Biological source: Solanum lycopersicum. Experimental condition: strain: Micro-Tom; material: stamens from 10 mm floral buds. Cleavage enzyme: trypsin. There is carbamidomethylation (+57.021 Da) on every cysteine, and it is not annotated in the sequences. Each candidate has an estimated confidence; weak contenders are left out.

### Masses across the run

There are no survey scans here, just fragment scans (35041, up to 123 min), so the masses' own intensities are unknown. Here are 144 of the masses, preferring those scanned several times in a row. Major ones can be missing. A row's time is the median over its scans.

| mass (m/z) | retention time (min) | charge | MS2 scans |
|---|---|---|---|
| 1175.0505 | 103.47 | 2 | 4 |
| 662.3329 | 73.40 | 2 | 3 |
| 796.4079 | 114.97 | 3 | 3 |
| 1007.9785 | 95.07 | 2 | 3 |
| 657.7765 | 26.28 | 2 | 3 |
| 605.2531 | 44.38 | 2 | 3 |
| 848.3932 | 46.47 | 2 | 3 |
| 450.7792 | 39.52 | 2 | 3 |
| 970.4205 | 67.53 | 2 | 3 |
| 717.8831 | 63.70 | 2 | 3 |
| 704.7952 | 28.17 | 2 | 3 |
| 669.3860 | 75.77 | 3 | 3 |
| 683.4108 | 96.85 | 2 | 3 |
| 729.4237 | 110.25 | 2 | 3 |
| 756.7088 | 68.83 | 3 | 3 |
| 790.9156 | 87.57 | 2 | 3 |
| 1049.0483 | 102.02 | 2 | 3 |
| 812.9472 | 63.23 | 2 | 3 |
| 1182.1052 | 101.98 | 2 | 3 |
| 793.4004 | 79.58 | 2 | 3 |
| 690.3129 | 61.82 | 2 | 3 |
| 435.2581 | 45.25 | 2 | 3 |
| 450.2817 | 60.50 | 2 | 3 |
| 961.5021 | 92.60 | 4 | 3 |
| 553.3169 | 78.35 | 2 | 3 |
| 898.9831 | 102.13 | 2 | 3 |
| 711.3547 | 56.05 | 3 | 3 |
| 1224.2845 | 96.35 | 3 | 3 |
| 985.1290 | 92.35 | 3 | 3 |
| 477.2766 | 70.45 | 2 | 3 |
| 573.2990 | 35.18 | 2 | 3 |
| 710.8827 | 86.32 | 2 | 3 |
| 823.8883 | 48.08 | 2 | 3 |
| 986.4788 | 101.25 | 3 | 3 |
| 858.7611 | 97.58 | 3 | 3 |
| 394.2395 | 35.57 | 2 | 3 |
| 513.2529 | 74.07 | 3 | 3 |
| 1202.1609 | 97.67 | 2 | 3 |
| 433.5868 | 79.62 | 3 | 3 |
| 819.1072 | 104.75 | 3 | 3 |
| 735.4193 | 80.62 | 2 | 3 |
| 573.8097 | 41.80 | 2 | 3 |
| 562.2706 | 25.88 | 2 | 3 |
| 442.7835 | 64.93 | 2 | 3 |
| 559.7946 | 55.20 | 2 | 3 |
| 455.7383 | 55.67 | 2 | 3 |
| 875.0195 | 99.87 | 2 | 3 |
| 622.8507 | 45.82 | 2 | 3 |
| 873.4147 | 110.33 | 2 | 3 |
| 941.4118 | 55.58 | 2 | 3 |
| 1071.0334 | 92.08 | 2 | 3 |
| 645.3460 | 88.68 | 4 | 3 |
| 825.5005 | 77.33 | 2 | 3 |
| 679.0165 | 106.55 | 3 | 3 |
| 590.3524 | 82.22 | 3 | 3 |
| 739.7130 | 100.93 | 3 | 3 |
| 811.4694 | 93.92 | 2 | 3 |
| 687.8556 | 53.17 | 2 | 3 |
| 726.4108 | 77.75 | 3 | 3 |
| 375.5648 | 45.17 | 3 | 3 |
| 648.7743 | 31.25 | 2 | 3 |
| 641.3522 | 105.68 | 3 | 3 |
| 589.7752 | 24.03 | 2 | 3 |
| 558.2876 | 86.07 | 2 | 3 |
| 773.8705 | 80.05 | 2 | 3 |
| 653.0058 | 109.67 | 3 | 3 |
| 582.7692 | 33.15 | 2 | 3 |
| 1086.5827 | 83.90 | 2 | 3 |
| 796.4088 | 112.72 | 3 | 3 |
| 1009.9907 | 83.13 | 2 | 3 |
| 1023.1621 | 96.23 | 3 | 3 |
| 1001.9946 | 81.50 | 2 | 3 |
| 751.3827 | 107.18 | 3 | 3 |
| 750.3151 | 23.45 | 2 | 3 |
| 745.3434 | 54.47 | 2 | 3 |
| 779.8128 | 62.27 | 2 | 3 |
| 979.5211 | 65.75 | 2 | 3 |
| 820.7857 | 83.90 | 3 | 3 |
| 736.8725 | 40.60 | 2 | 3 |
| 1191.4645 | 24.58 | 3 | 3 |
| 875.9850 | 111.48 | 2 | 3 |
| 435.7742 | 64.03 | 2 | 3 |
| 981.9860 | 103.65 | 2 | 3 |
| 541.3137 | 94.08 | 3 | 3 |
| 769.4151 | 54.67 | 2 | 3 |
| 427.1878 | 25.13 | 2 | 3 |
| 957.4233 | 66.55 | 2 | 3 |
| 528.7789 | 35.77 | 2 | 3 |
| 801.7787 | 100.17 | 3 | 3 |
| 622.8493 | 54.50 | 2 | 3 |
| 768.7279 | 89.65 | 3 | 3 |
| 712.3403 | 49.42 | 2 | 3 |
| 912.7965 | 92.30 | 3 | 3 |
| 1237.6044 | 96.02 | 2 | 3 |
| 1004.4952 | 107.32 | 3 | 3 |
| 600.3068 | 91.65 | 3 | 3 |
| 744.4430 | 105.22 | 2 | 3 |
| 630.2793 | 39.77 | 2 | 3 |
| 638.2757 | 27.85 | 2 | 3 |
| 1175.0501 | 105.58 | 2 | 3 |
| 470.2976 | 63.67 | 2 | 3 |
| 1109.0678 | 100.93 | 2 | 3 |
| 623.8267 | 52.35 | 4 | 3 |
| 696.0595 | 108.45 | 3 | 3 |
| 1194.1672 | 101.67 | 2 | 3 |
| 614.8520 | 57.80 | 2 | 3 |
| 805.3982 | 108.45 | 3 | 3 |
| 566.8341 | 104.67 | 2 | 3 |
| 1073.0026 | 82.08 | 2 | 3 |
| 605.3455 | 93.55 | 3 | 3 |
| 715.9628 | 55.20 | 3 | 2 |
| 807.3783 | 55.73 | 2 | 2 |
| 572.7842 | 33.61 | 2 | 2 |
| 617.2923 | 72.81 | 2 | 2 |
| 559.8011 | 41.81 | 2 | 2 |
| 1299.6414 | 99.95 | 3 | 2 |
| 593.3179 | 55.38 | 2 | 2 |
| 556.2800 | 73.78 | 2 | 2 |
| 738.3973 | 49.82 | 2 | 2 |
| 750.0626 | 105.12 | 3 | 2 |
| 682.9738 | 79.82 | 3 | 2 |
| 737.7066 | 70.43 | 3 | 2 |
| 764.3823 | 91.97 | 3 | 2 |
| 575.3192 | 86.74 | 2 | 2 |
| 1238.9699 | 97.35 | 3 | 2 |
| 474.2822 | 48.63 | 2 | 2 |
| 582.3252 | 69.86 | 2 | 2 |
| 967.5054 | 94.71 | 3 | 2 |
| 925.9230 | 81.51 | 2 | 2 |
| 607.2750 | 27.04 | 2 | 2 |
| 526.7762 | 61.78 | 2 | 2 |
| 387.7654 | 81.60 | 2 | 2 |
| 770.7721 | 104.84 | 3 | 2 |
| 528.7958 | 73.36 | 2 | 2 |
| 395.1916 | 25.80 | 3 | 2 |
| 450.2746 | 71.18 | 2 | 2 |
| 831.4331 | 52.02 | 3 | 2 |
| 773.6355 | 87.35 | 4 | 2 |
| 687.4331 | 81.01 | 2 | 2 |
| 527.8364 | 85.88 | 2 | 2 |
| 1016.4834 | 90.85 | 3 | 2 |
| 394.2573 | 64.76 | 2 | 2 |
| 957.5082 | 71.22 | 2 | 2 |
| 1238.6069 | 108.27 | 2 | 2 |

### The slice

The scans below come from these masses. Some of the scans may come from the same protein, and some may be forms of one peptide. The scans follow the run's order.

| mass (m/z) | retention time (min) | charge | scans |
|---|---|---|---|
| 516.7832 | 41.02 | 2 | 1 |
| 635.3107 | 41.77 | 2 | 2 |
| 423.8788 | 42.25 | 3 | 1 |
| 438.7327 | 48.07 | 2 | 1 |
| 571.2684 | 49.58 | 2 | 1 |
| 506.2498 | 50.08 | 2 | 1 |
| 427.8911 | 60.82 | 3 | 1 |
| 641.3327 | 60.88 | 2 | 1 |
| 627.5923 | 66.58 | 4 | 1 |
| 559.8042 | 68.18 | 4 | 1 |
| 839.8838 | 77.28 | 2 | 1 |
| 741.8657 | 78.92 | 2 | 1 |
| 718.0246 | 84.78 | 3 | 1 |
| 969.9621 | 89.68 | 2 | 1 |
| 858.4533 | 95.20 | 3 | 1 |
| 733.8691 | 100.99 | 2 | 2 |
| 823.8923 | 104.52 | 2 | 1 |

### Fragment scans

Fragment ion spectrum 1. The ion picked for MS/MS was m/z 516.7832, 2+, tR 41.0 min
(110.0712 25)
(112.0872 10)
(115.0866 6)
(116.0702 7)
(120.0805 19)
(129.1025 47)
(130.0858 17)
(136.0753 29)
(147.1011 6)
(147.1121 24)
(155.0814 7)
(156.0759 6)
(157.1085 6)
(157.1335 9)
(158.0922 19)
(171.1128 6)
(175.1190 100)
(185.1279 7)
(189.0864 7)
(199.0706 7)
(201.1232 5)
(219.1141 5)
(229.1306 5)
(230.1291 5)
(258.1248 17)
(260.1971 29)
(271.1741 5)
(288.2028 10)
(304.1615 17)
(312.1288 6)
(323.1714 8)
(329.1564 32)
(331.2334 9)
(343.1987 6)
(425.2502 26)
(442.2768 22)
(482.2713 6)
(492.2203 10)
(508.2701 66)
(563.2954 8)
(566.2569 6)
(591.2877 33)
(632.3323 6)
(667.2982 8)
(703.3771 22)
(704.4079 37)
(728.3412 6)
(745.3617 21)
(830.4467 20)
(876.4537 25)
ID: RGDYVPGLR 99%
Protein: Pyruvate dehydrogenase E1 component subunit alpha (LOC543639, A0A3Q7GC36)
Assignments: 112.0872 is R-NH3 immonium | 136.0753 is Y immonium | 155.0814 is int(PG) | 157.1085 is y1-H2O | 158.0922 is y1-NH3 | 171.1128 is int(GL) | 175.1190 is y1 | 271.1741 is y5^2 | 288.2028 is y2 | 312.1288 is b3-NH3 | 329.1564 is b3 | 425.2502 is y4-NH3 | 442.2768 is y4 | 492.2203 is b4 | 508.2701 is parent-NH3^2 | 563.2954 is a5 | 591.2877 is b5 | 704.4079 is y6 | 728.3412 is b7-NH3 | 745.3617 is b7 | 876.4537 is y8

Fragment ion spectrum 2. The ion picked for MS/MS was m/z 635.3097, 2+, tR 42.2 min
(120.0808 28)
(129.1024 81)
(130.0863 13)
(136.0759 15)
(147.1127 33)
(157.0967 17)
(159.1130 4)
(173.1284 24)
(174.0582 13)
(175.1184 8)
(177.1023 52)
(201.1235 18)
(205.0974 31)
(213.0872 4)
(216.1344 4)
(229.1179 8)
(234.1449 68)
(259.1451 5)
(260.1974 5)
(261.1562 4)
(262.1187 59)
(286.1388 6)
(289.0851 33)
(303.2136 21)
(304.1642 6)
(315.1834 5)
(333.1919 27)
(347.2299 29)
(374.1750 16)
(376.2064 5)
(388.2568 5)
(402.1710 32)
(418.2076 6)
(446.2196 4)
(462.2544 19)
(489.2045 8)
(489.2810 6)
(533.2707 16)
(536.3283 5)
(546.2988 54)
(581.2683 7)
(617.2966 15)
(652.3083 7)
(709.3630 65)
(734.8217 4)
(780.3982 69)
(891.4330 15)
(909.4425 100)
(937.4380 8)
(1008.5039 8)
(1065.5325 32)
ID: GFGVEAYGADRK 90%
Protein: Pyruvate dehydrogenase E1 component subunit alpha (LOC543639, A0A3Q7GC36)
Assignments: 120.0808 is F immonium | 129.1024 is y1-H2O | 130.0863 is y1-NH3 | 136.0759 is Y immonium | 147.1127 is y1 | 157.0967 is int(GV) | 177.1023 is a2 | 201.1235 is int(VE-CO) | 205.0974 is b2 | 229.1179 is int(VE) | 262.1187 is b3 | 286.1388 is int(GVE) | 303.2136 is y2 | 304.1642 is int(FGV) | 446.2196 is y8-H2O^2 | 489.2810 is y4 | 533.2707 is y10^2 | 546.2988 is y5 | 709.3630 is y6 | 780.3982 is y7 | 891.4330 is y8-H2O | 909.4425 is y8 | 1008.5039 is y9 | 1065.5325 is y10

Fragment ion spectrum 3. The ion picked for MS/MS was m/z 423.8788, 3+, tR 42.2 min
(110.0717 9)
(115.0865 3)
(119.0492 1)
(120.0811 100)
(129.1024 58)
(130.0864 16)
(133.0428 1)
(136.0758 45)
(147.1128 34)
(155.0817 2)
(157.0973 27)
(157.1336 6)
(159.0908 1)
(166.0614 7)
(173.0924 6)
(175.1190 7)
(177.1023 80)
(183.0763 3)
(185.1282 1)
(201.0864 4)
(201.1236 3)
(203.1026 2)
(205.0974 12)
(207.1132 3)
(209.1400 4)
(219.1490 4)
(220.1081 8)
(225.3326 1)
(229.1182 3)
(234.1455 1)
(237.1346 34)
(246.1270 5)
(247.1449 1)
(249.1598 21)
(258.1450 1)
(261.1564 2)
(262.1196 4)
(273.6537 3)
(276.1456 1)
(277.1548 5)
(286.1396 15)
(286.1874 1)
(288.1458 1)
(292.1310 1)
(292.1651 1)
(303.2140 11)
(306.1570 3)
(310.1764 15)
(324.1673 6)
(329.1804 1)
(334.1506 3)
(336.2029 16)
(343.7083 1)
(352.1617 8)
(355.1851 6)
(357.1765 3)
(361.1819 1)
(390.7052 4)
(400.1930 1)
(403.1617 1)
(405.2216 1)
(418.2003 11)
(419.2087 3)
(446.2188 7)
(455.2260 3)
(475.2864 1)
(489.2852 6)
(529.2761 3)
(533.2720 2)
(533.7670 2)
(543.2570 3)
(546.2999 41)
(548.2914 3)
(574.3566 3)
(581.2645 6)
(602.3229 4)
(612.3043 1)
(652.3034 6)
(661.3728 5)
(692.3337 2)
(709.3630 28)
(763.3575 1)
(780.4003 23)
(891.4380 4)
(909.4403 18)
The same neutral mass as scan 2, in a different charge state and at about the same time. Shared peaks include scan 2's b3, y1, y2, y5, y6, y7, y8 and y10^2.
ID: GFGVEAYGADRK 99%
Protein: Pyruvate dehydrogenase E1 component subunit alpha (LOC543639, A0A3Q7GC36)
Assignments: 120.0811 is F immonium | 129.1024 is y1-H2O | 130.0864 is y1-NH3 | 136.0758 is Y immonium | 147.1128 is y1 | 157.0973 is int(GV) | 173.0924 is int(EA-CO) | 177.1023 is a2 | 183.0763 is int(EA-H2O) | 201.0864 is int(EA) | 201.1236 is int(VE-CO) | 205.0974 is b2 | 229.1182 is int(VE) | 262.1196 is b3 | 273.6537 is y5^2 | 286.1396 is int(GVE) | 286.1874 is y2-NH3 | 292.1310 is int(AYG) | 303.2140 is y2 | 355.1851 is y6^2 | 357.1765 is int(GVEA) | 390.7052 is y7^2 | 400.1930 is int(GADR) | 418.2003 is parent-NH3^3 | 446.2188 is y8-H2O^2 | 455.2260 is y8^2 | 529.2761 is y5-NH3 | 533.2720 is y10^2 | 543.2570 is b6-H2O | 546.2999 is y5 | 692.3337 is y6-NH3 | 709.3630 is y6 | 780.4003 is y7 | 891.4380 is y8-H2O | 909.4403 is y8

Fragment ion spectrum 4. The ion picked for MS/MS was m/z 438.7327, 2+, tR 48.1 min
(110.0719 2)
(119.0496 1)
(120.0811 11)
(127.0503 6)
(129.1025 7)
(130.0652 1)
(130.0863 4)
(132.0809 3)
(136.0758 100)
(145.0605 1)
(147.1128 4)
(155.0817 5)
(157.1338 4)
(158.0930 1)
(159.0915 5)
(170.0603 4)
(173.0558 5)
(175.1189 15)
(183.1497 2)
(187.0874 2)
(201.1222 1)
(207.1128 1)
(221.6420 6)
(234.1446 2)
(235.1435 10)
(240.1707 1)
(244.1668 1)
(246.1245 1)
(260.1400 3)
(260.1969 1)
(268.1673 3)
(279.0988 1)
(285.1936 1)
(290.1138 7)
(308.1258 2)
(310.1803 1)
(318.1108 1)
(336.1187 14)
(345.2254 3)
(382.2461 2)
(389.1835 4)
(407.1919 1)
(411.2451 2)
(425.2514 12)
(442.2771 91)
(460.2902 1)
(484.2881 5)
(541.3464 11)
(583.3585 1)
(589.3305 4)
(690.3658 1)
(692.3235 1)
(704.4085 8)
Against scan 1, this peptide measures about 156.10 Da lighter. Shared peaks include scan 1's y1, y4 and y6. Moved by the same mass: that scan's b3 to 173.0558 (b2 here), b4 to 336.1187 (b3 here).
ID: GDYVPGLR 99%
Protein: Pyruvate dehydrogenase E1 component subunit alpha (LOC543639, A0A3Q7GC36)
Assignments: 136.0758 is Y immonium | 145.0605 is a2 | 155.0817 is int(PG) | 158.0930 is y1-NH3 | 173.0558 is b2 | 175.1189 is y1 | 221.6420 is y4^2 | 268.1673 is int(PGL) | 279.0988 is int(DY) | 308.1258 is a3 | 318.1108 is b3-H2O | 336.1187 is b3 | 345.2254 is y3 | 425.2514 is y4-NH3 | 442.2771 is y4 | 541.3464 is y5 | 704.4085 is y6

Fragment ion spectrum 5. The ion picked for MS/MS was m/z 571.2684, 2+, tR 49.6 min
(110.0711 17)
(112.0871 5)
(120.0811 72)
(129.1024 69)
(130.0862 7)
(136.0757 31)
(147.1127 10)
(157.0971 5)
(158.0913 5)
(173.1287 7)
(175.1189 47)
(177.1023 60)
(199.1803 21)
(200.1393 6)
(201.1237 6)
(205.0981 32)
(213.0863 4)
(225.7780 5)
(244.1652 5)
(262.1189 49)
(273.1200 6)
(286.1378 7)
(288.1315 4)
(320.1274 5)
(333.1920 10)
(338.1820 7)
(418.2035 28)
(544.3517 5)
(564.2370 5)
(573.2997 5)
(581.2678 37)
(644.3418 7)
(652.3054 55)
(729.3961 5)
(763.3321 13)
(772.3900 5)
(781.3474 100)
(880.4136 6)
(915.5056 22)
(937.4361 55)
Compared with scan 2, this peptide measures about 128.08 Da lighter. Shared peaks include that scan's b2 and b3. Moved by the same mass: scan 2's y6 to 581.2678 (y5 here), y7 to 652.3054 (y6 here), y9 to 880.4136 (y8 here), y10 to 937.4361 (y9 here).
ID: GFGVEAYGADR 99%
Protein: Pyruvate dehydrogenase E1 component subunit alpha (LOC543639, A0A3Q7GC36)
Assignments: 112.0871 is R-NH3 immonium | 120.0811 is F immonium | 129.1024 is int(GV-CO) | 136.0757 is Y immonium | 157.0971 is int(GV) | 158.0913 is y1-NH3 | 175.1189 is y1 | 177.1023 is a2 | 205.0981 is b2 | 262.1189 is b3 | 273.1200 is y2-NH3 | 286.1378 is int(GVE) | 418.2035 is y4 | 564.2370 is y5-NH3 | 581.2678 is y5 | 652.3054 is y6 | 781.3474 is b8 | 880.4136 is y8 | 937.4361 is y9

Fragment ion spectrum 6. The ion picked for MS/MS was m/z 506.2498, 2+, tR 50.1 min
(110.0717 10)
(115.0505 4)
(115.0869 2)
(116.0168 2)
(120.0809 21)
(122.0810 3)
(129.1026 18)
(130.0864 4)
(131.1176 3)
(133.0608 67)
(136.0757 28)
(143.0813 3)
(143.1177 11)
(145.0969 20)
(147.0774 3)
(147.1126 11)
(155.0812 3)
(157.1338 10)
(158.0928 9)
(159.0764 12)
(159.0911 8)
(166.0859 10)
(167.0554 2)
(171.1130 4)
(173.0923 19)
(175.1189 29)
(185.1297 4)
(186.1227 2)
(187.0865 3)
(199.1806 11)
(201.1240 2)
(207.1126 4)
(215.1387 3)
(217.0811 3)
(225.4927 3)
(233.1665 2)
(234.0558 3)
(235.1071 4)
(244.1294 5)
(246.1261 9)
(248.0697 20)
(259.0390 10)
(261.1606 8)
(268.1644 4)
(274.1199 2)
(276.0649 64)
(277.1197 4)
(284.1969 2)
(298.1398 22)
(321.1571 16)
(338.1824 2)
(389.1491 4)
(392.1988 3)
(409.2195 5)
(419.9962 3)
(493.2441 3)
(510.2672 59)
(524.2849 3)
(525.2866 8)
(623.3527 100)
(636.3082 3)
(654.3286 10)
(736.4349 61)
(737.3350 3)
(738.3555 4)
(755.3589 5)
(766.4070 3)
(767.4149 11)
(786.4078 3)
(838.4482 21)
ID: DCIITAYR 99%
Protein: Pyruvate dehydrogenase E1 component subunit alpha (LOC543639, A0A3Q7GC36)
Assignments: 136.0757 is Y immonium | 145.0969 is int(TA-CO) | 155.0812 is int(TA-H2O) | 158.0928 is y1-NH3 | 173.0923 is int(TA) | 175.1189 is y1 | 207.1126 is int(AY-CO) | 215.1387 is int(IT) | 235.1071 is int(AY) | 246.1261 is int(CI-CO) | 248.0697 is a2 | 274.1199 is int(CI) | 276.0649 is b2 | 321.1571 is y2-NH3 | 338.1824 is y2 | 389.1491 is b3 | 409.2195 is y3 | 493.2441 is y4-NH3 | 510.2672 is y4 | 623.3527 is y5 | 736.4349 is y6

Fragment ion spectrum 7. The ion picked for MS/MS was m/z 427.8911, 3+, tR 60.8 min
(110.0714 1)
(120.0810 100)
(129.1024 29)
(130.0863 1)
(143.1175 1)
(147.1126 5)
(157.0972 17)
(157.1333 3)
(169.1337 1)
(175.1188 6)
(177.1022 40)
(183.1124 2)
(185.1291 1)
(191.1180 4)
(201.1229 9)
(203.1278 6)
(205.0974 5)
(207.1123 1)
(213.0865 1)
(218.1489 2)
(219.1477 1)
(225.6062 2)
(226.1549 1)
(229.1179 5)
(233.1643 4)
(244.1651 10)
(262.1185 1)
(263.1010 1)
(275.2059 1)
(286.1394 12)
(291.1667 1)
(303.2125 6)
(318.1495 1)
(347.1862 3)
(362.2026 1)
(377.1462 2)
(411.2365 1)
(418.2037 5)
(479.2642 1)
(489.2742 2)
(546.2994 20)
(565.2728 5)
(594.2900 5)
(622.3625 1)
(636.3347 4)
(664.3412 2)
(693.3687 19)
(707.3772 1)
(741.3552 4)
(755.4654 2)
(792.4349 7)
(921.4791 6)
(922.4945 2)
ID: GFGVEVFGADRK 99%
Protein: a variant or close relative of Pyruvate dehydrogenase E1 component subunit alpha (LOC543639, A0A3Q7GC36)
Assignments: 120.0810 is F immonium | 129.1024 is y1-H2O | 130.0863 is y1-NH3 | 147.1126 is y1 | 157.0972 is int(GV) | 177.1022 is a2 | 201.1229 is int(VE-CO) | 205.0974 is b2 | 229.1179 is int(VE) | 262.1185 is b3 | 286.1394 is int(GVE) | 303.2125 is y2 | 347.1862 is y6^2 | 489.2742 is y4 | 546.2994 is y5 | 693.3687 is y6 | 792.4349 is y7 | 921.4791 is y8

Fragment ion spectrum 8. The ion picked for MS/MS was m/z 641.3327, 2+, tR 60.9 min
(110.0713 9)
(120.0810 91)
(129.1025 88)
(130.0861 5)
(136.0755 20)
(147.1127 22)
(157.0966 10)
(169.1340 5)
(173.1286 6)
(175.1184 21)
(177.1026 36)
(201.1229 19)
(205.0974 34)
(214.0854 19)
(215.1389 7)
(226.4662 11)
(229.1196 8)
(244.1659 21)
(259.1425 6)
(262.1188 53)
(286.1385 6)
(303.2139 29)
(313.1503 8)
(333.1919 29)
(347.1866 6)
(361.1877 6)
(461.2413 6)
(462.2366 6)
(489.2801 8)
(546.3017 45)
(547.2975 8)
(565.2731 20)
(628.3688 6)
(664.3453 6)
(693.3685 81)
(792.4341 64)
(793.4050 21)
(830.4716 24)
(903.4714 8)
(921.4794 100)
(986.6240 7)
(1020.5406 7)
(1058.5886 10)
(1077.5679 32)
The same neutral mass as scan 7, in a different charge state and at about the same time. Recurring here: scan 7's y1, y2, y4, y5, y6, y6^2, y7 and y8.
ID: GFGVEVFGADRK 99%
Protein: a variant or close relative of Pyruvate dehydrogenase E1 component subunit alpha (LOC543639, A0A3Q7GC36)
Assignments: 120.0810 is F immonium | 129.1025 is y1-H2O | 130.0861 is y1-NH3 | 147.1127 is y1 | 157.0966 is int(GV) | 177.1026 is a2 | 201.1229 is int(VE-CO) | 205.0974 is b2 | 229.1196 is int(VE) | 262.1188 is b3 | 286.1385 is int(GVE) | 303.2139 is y2 | 333.1919 is a4 | 347.1866 is y6^2 | 361.1877 is b4 | 461.2413 is y8^2 | 489.2801 is y4 | 546.3017 is y5 | 693.3685 is y6 | 792.4341 is y7 | 903.4714 is y8-H2O | 921.4794 is y8 | 1020.5406 is y9 | 1077.5679 is y10

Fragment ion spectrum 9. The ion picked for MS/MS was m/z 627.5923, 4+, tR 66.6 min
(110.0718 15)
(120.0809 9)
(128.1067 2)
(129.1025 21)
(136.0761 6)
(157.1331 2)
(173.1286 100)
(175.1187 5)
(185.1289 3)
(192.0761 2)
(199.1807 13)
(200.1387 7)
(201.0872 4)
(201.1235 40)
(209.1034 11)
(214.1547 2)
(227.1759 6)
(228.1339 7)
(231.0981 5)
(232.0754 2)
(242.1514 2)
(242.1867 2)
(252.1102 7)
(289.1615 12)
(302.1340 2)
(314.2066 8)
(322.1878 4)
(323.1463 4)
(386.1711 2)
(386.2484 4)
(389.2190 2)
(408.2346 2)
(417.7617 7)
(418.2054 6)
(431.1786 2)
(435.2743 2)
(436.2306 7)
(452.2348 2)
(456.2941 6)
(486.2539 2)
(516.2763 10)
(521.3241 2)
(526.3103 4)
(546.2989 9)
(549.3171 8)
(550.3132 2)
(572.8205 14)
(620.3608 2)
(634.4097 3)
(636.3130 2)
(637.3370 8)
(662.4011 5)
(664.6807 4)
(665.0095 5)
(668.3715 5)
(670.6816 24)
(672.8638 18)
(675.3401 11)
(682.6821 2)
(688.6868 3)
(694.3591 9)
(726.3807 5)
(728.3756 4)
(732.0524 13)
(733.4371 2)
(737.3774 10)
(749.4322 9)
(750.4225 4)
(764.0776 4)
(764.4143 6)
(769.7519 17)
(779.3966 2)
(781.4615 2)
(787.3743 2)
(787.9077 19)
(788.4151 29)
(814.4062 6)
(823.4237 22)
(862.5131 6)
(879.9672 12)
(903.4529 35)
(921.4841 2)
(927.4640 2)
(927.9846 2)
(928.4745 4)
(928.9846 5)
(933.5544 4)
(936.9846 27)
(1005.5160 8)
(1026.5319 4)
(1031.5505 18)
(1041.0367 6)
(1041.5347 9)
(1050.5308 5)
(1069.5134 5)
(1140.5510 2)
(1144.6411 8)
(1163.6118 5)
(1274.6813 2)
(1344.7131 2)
ID: SLILAHNIATEAELKDIEKENR 99%
Protein: Pyruvate dehydrogenase E1 component subunit alpha (LOC543639, A0A3Q7GC36)
Assignments: 110.0718 is H immonium | 157.1331 is int(LA-CO) | 173.1286 is a2 | 175.1187 is y1 | 185.1289 is int(LA) | 199.1807 is int(LI-CO) | 200.1387 is int(NI-CO) | 201.0872 is int(EA) | 201.1235 is b2 | 209.1034 is int(AH) | 227.1759 is int(LI) | 228.1339 is int(NI) | 231.0981 is int(TE) | 242.1867 is int(LK) | 252.1102 is int(HN) | 289.1615 is y2 | 302.1340 is int(ATE) | 314.2066 is b3 | 322.1878 is int(LAH) | 323.1463 is int(AHN) | 418.2054 is y3 | 431.1786 is int(TEAE) | 435.2743 is int(ILAH) | 436.2306 is int(LAHN) | 452.2348 is y7^2 | 486.2539 is int(ELKD) | 516.2763 is y8^2 | 546.2989 is y4 | 572.8205 is y9^2 | 637.3370 is y10^2 | 670.6816 is y17^3 | 672.8638 is y11^2 | 675.3401 is y5 | 694.3591 is y18^3 | 728.3756 is y12-H2O^2 | 732.0524 is y19^3 | 737.3774 is y12^2 | 749.4322 is b7 | 769.7519 is y20^3 | 779.3966 is y13-NH3^2 | 787.9077 is y13^2 | 788.4151 is y13^2 M+1 | 823.4237 is y14^2 | 862.5131 is b8 | 879.9672 is y15^2 | 903.4529 is y7 | 927.9846 is y16-H2O^2 | 928.4745 is y16-NH3^2 | 928.9846 is y16-NH3^2 M+1 | 933.5544 is b9 | 936.9846 is y16^2 | 1005.5160 is y17^2 | 1031.5505 is y8 | 1041.0367 is y18^2 | 1041.5347 is y18^2 M+1 | 1144.6411 is y9 | 1344.7131 is y11

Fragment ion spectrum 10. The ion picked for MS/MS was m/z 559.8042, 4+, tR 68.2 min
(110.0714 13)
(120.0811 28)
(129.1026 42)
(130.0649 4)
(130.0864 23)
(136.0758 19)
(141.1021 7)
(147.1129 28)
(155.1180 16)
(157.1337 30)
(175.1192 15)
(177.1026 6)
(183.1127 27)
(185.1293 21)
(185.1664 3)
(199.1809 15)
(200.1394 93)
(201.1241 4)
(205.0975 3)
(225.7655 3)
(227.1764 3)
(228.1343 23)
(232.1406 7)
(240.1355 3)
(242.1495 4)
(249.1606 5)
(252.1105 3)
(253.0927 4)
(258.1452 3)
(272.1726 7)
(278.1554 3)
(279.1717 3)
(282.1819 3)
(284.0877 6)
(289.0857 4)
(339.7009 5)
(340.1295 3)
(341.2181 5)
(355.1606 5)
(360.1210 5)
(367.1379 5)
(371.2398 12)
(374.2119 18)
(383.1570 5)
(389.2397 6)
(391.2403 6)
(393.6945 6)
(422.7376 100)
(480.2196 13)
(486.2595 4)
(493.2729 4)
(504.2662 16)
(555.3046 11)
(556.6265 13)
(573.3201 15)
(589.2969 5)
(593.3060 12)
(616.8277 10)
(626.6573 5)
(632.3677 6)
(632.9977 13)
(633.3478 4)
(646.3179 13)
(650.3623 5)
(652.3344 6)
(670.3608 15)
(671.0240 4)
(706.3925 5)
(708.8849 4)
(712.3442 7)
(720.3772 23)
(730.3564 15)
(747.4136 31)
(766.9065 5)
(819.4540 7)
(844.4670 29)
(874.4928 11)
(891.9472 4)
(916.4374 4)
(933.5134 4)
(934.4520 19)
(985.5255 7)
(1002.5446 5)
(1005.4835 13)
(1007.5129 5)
ID: NLILDHNIATEQELKDIEK 90%
Protein: a variant or close relative of Pyruvate dehydrogenase E1 component subunit alpha (LOC543639, A0A3Q7GC36)
Assignments: 110.0714 is H immonium | 129.1026 is y1-H2O | 130.0864 is y1-NH3 | 147.1129 is y1 | 200.1394 is a2 | 228.1343 is b2 | 258.1452 is y2-H2O | 341.2181 is b3 | 367.1379 is int(DHN) | 389.2397 is y3 | 480.2196 is int(LDHN) | 486.2595 is y4-H2O | 493.2729 is y8-NH3^2 | 504.2662 is y4 | 555.3046 is parent-H2O^4 | 556.6265 is y14^3 | 616.8277 is y10^2 | 632.3677 is y5 | 652.3344 is y11^2 | 670.3608 is y17^3 | 706.3925 is b6 | 708.8849 is y12^2 | 874.4928 is y7 | 891.9472 is y15^2 | 933.5134 is b8 | 985.5255 is y8-NH3 | 1002.5446 is y8

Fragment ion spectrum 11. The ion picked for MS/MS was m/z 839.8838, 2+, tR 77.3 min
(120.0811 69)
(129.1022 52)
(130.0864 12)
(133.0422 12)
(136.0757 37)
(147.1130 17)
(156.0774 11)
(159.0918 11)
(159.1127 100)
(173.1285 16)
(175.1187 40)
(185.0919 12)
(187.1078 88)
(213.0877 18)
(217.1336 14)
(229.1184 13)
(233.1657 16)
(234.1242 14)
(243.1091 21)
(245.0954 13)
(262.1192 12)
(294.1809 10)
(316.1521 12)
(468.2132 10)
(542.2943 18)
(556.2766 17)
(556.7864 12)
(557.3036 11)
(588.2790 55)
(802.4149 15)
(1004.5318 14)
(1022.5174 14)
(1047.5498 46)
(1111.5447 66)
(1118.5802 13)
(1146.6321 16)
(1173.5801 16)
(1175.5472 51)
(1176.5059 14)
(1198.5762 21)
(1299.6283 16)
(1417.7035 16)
ID: SVETSPM[Oxidation]ELM[Oxidation]TFFK 90%
Protein: Pyruvate dehydrogenase E1 component subunit alpha (LOC543639, A0A3Q7GC36)
Assignments: 120.0811 is F immonium | 129.1022 is y1-H2O | 130.0864 is y1-NH3 | 147.1130 is y1 | 159.1127 is a2 | 185.0919 is int(SP) | 187.1078 is b2 | 229.1184 is int(VE) | 245.0954 is int(PM[Oxidation]) | 294.1809 is y2 | 316.1521 is b3 | 542.2943 is y4 | 556.2766 is y9-CH4SO^2 | 588.2790 is y9^2 | 802.4149 is y6 | 1111.5447 is y9-CH4SO | 1175.5472 is y9 | 1198.5762 is y10-CH4SO | 1299.6283 is y11-CH4SO

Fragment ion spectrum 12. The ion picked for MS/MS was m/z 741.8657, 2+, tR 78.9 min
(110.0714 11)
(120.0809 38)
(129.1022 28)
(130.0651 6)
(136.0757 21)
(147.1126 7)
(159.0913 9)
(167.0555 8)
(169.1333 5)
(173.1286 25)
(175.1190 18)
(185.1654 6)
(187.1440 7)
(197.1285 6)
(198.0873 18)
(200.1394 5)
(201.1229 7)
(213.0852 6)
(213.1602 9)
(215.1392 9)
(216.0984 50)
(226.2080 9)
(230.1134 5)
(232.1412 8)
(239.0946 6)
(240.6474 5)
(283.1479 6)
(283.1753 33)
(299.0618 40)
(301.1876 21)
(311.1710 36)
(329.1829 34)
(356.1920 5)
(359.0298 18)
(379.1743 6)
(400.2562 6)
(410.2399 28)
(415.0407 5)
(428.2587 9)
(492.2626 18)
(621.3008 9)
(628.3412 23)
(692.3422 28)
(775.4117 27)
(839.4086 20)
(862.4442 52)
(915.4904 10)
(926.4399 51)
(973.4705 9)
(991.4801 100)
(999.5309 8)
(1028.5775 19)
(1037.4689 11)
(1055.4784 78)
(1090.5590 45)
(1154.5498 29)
ID: GGTLVESFAELM[Oxidation]GR 99%
Protein: Pyruvate dehydrogenase E1 component subunit alpha (LOC543639, A0A3Q7GC36)
Assignments: 120.0809 is F immonium | 175.1190 is y1 | 185.1654 is int(LV-CO) | 187.1440 is int(TL-CO) | 197.1285 is int(TL-H2O) | 198.0873 is b3-H2O | 213.1602 is int(LV) | 215.1392 is int(TL) | 216.0984 is b3 | 232.1412 is y2 | 301.1876 is a4 | 311.1710 is b4-H2O | 329.1829 is b4 | 379.1743 is y3 | 400.2562 is a5 | 410.2399 is b5-H2O | 428.2587 is b5 | 492.2626 is y4 | 621.3008 is y5 | 628.3412 is y6-CH4SO | 692.3422 is y6 | 775.4117 is y7-CH4SO | 839.4086 is y7 | 862.4442 is b9 | 926.4399 is y8 | 973.4705 is b10-H2O | 991.4801 is b10 | 1037.4689 is y9-H2O | 1055.4784 is y9 | 1090.5590 is y10-CH4SO | 1154.5498 is y10

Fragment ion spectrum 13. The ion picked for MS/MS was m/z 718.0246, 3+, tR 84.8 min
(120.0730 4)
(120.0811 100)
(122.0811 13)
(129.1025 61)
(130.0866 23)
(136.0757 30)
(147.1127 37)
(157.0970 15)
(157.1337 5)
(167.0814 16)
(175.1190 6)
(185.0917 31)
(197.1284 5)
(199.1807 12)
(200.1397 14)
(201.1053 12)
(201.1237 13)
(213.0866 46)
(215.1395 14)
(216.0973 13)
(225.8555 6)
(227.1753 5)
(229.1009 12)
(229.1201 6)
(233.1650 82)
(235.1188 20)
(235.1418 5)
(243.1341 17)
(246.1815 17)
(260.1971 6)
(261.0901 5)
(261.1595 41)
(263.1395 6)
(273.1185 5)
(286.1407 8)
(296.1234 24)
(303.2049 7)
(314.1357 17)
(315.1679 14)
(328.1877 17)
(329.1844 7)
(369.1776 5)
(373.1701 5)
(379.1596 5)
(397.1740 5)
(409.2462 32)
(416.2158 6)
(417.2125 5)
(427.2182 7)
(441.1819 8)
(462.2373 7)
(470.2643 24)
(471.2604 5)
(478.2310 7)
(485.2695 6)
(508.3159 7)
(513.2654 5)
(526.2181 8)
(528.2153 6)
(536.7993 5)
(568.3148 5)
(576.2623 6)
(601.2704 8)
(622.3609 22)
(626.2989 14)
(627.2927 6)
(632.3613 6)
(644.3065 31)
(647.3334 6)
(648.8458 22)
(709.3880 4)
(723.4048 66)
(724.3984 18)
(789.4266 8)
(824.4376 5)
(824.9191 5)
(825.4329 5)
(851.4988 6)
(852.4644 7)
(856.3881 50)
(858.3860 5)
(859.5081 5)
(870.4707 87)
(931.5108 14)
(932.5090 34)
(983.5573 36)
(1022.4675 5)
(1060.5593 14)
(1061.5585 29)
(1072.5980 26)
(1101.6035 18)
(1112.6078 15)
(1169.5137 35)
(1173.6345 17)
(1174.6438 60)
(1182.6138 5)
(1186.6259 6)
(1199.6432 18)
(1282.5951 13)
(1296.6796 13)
ID: AKESPMPDPSELFTNVYVK 99%
Protein: Pyruvate dehydrogenase E1 component subunit alpha (LOC543639, A0A3Q7GC36)
Assignments: 120.0811 is F immonium | 129.1025 is y1-H2O | 130.0866 is y1-NH3 | 136.0757 is Y immonium | 147.1127 is y1 | 157.0970 is int(SP-CO) | 167.0814 is int(SP-H2O) | 185.0917 is int(SP) | 200.1397 is b2 | 201.1053 is int(PM-CO) | 213.0866 is int(PD) | 215.1395 is int(EL-CO) | 216.0973 is int(TN) | 229.1009 is int(PM) | 233.1650 is int(LF-CO) | 243.1341 is int(EL) | 246.1815 is y2 | 261.1595 is int(LF) | 263.1395 is int(VY) | 296.1234 is int(ESP-H2O) | 314.1357 is int(ESP) | 315.1679 is int(TNV) | 329.1844 is b3 | 397.1740 is int(PDPS) | 409.2462 is y3 | 416.2158 is b4 | 427.2182 is y7-NH3^2 | 441.1819 is int(PMPD) | 462.2373 is int(FTNV) | 478.2310 is int(TNVY) | 485.2695 is a5 | 508.3159 is y4 | 513.2654 is b5 | 526.2181 is int(PDPSE) | 576.2623 is b11-H2O^2 | 622.3609 is y5 | 626.2989 is b6-H2O | 627.2927 is b6-NH3 | 644.3065 is b6 | 648.8458 is y11^2 | 723.4048 is y6 | 852.4644 is y7-H2O | 856.3881 is b8 | 870.4707 is y7 | 983.5573 is y8 | 1022.4675 is b10-H2O | 1112.6078 is y9 | 1169.5137 is b11 | 1182.6138 is y10-NH3 | 1199.6432 is y10 | 1282.5951 is b12 | 1296.6796 is y11

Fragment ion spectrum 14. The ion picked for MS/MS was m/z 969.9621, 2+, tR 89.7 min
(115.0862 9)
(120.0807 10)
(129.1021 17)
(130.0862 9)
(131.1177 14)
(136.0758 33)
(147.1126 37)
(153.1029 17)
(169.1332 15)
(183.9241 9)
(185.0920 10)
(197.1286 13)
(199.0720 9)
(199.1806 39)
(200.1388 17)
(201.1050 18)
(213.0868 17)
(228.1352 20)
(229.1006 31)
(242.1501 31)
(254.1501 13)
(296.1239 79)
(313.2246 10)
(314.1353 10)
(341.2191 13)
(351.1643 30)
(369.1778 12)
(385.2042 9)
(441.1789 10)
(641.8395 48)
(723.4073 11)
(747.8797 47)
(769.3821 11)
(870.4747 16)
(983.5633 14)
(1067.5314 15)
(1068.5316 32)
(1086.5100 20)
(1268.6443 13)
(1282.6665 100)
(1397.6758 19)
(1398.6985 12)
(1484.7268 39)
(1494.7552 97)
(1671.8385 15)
ID: ESPMPDPSDLFTNVYVK 99%
Protein: a variant or close relative of Pyruvate dehydrogenase E1 component subunit alpha (LOC543639, A0A3Q7GC36)
Assignments: 120.0807 is F immonium | 129.1021 is y1-H2O | 130.0862 is y1-NH3 | 136.0758 is Y immonium | 147.1126 is y1 | 185.0920 is int(SP) | 199.0720 is b2-H2O | 201.1050 is int(PM-CO) | 213.0868 is int(PD) | 229.1006 is int(PM) | 296.1239 is b3-H2O | 314.1353 is b3 | 441.1789 is int(PMPD) | 641.8395 is y11^2 | 723.4073 is y6 | 747.8797 is y13^2 | 870.4747 is y7 | 983.5633 is y8 | 1282.6665 is y11 | 1494.7552 is y13

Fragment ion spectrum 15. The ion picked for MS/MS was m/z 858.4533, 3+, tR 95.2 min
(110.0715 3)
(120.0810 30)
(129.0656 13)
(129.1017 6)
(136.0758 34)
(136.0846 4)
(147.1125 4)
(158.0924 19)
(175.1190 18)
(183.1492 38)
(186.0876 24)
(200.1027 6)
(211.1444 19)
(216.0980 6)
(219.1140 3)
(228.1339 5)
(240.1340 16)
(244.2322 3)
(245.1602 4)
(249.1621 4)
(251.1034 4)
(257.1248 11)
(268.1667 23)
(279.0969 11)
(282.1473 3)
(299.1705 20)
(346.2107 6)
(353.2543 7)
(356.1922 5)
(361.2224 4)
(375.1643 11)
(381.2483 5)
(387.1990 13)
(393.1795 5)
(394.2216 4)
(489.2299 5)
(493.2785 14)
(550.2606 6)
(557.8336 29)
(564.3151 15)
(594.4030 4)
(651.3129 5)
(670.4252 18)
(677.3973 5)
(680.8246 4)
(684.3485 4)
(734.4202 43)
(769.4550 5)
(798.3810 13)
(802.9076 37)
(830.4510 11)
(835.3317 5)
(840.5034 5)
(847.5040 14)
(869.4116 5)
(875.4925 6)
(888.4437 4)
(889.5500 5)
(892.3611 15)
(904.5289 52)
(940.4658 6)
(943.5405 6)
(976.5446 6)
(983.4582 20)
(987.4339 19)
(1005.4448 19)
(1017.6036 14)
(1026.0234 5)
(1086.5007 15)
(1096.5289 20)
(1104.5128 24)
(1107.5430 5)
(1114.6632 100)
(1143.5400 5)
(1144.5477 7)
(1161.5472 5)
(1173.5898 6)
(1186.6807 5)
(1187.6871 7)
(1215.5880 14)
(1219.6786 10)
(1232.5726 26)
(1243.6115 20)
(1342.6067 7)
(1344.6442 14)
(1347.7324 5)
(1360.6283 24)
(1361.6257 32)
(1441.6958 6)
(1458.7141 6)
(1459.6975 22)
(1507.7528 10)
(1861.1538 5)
ID: ESGFYGGHGIVGAQVPLGIGLAFAQK 99%
Protein: Pyruvate dehydrogenase E1 component subunit alpha (LOC543639, A0A3Q7GC36)
Assignments: 110.0715 is H immonium | 120.0810 is F immonium | 129.0656 is int(GA) | 129.1017 is y1-H2O | 136.0758 is Y immonium | 147.1125 is y1 | 183.1492 is int(PL-CO) | 200.1027 is int(AQ) | 211.1444 is int(PL) | 219.1140 is int(AF) | 228.1339 is int(QV) | 257.1248 is int(GAQ) | 268.1667 is int(PLG) | 299.1705 is int(AQV) | 346.2107 is y3 | 356.1922 is int(VGAQ) | 381.2483 is int(PLGI) | 493.2785 is y4 | 557.8336 is y11^2 | 564.3151 is y5 | 677.3973 is y6 | 680.8246 is b14^2 | 734.4202 is y7 | 835.3317 is b8 | 847.5040 is y8 | 892.3611 is b9 | 904.5289 is y9 | 940.4658 is b20-NH3^2 | 987.4339 is b10-H2O | 1005.4448 is b10 | 1017.6036 is y10 | 1086.5007 is b11-H2O | 1104.5128 is b11 | 1114.6632 is y11 | 1161.5472 is b12 | 1232.5726 is b13 | 1342.6067 is b14-H2O | 1360.6283 is b14 | 1361.6257 is b14 M+1 | 1441.6958 is b15-H2O | 1459.6975 is b15

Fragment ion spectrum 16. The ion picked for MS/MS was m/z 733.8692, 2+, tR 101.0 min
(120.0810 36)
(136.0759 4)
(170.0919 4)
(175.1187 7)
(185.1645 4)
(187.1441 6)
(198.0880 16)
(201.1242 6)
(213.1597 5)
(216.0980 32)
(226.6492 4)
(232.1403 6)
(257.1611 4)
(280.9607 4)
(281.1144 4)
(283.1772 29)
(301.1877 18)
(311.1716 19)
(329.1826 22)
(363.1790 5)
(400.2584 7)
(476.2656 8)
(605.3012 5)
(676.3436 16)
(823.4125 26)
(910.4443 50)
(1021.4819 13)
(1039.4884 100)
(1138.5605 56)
Compared with scan 12, the neutral mass is about 15.99 Da lighter. Recurring here: scan 12's b3, b4, y1 and y2. Shifted by that mass: that scan's y3 to 363.1790, y4 to 476.2656, y5 to 605.3012, y6 to 676.3436, y7 to 823.4125.
ID: GGTLVESFAELMGR 99%
Protein: Pyruvate dehydrogenase E1 component subunit alpha (LOC543639, A0A3Q7GC36)
Assignments: 120.0810 is F immonium | 175.1187 is y1 | 185.1645 is int(LV-CO) | 198.0880 is b3-H2O | 213.1597 is int(LV) | 216.0980 is b3 | 232.1403 is y2 | 301.1877 is a4 | 311.1716 is b4-H2O | 329.1826 is b4 | 363.1790 is y3 | 476.2656 is y4 | 605.3012 is y5 | 676.3436 is y6 | 823.4125 is y7 | 910.4443 is y8 | 1021.4819 is y9-H2O | 1039.4884 is y9 | 1138.5605 is y10

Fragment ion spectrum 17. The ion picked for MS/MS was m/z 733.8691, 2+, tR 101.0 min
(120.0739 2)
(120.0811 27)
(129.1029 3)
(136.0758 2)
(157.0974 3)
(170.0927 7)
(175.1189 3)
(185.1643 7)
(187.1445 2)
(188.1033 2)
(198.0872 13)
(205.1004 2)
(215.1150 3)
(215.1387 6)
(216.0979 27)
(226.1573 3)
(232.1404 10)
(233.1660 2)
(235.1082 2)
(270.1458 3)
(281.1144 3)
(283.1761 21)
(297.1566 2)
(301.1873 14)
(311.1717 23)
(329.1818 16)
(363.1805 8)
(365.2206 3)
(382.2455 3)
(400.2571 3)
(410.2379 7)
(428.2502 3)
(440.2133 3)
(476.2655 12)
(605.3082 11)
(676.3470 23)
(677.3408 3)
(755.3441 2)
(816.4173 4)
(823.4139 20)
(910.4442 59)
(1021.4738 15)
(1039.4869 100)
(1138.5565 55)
Same precursor as scan 16 and at about the same time. Recurring here: that scan's y3, y4, y5, y6, y7, y8, y9 and y10.
ID: GGTLVESFAELMGR 99%
Protein: Pyruvate dehydrogenase E1 component subunit alpha (LOC543639, A0A3Q7GC36)
Assignments: 120.0811 is F immonium | 175.1189 is y1 | 187.1445 is int(TL-CO) | 188.1033 is a3 | 198.0872 is b3-H2O | 215.1150 is y2-NH3 | 215.1387 is int(TL) | 216.0979 is b3 | 232.1404 is y2 | 235.1082 is int(SF) | 301.1873 is a4 | 311.1717 is b4-H2O | 329.1818 is b4 | 363.1805 is y3 | 400.2571 is a5 | 410.2379 is b5-H2O | 428.2502 is b5 | 476.2655 is y4 | 605.3082 is y5 | 676.3470 is y6 | 823.4139 is y7 | 910.4442 is y8 | 1021.4738 is y9-H2O | 1039.4869 is y9 | 1138.5565 is y10

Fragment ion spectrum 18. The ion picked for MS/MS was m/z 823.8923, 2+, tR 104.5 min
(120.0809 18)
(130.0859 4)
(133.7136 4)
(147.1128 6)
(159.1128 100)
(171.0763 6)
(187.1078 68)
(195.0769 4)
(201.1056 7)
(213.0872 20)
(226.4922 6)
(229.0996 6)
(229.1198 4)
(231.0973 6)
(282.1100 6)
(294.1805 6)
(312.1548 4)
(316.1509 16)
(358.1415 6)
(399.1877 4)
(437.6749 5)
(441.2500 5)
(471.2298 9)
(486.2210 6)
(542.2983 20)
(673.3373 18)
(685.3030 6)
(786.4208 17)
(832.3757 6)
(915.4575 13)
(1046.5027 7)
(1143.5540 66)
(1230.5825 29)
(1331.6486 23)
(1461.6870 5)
Against scan 11, the neutral mass is about 31.98 Da lighter. The peaks in common include scan 11's b2, b3, y1, y2 and y4. Moved by the same mass: that scan's y9 to 1143.5540.
ID: SVETSPMELMTFFK 99%
Protein: Pyruvate dehydrogenase E1 component subunit alpha (LOC543639, A0A3Q7GC36)
Assignments: 120.0809 is F immonium | 130.0859 is y1-NH3 | 147.1128 is y1 | 159.1128 is a2 | 187.1078 is b2 | 201.1056 is int(PM-CO) | 213.0872 is int(ET-H2O) | 229.0996 is int(PM) | 229.1198 is int(VE) | 231.0973 is int(ET) | 294.1805 is y2 | 316.1509 is b3 | 358.1415 is int(PME) | 399.1877 is b4-H2O | 441.2500 is y3 | 471.2298 is int(PMEL) | 486.2210 is b5-H2O | 542.2983 is y4 | 673.3373 is y5 | 786.4208 is y6 | 915.4575 is y7 | 1046.5027 is y8 | 1143.5540 is y9 | 1230.5825 is y10 | 1331.6486 is y11

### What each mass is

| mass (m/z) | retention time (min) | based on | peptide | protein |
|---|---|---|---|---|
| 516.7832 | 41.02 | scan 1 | RGDYVPGLR | Pyruvate dehydrogenase E1 component subunit alpha (A0A3Q7GC36) |
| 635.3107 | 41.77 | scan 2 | GFGVEAYGADRK | Pyruvate dehydrogenase E1 component subunit alpha (A0A3Q7GC36) |
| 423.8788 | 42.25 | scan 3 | GFGVEAYGADRK | Pyruvate dehydrogenase E1 component subunit alpha (A0A3Q7GC36) |
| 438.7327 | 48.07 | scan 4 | GDYVPGLR | Pyruvate dehydrogenase E1 component subunit alpha (A0A3Q7GC36) |
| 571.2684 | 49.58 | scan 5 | GFGVEAYGADR | Pyruvate dehydrogenase E1 component subunit alpha (A0A3Q7GC36) |
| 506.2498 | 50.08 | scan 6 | DCIITAYR | Pyruvate dehydrogenase E1 component subunit alpha (A0A3Q7GC36) |
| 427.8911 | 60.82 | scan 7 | GFGVEVFGADRK | a variant or close relative of Pyruvate dehydrogenase E1 component subunit alpha (A0A3Q7GC36) |
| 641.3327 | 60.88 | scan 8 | GFGVEVFGADRK | a variant or close relative of Pyruvate dehydrogenase E1 component subunit alpha (A0A3Q7GC36) |
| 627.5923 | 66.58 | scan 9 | SLILAHNIATEAELKDIEKENR | Pyruvate dehydrogenase E1 component subunit alpha (A0A3Q7GC36) |
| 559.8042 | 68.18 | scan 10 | NLILDHNIATEQELKDIEK | a variant or close relative of Pyruvate dehydrogenase E1 component subunit alpha (A0A3Q7GC36) |
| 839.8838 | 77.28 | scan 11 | SVETSPM[Oxidation]ELM[Oxidation]TFFK | Pyruvate dehydrogenase E1 component subunit alpha (A0A3Q7GC36) |
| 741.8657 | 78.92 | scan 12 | GGTLVESFAELM[Oxidation]GR | Pyruvate dehydrogenase E1 component subunit alpha (A0A3Q7GC36) |
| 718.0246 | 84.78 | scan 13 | AKESPMPDPSELFTNVYVK | Pyruvate dehydrogenase E1 component subunit alpha (A0A3Q7GC36) |
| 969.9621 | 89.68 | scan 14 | ESPMPDPSDLFTNVYVK | a variant or close relative of Pyruvate dehydrogenase E1 component subunit alpha (A0A3Q7GC36) |
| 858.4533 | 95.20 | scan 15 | ESGFYGGHGIVGAQVPLGIGLAFAQK | Pyruvate dehydrogenase E1 component subunit alpha (A0A3Q7GC36) |
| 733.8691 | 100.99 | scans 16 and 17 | GGTLVESFAELMGR | Pyruvate dehydrogenase E1 component subunit alpha (A0A3Q7GC36) |
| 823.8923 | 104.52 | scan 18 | SVETSPMELMTFFK | Pyruvate dehydrogenase E1 component subunit alpha (A0A3Q7GC36) |

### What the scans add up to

- Scans 1, 2, 3, 4, 5, 6, 7, 8, 9, 10, 11, 12, 13, 14, 15, 16, 17 and 18: 13 peptides of Pyruvate dehydrogenase E1 component subunit alpha (LOC543639, A0A3Q7GC36) or of its close relatives.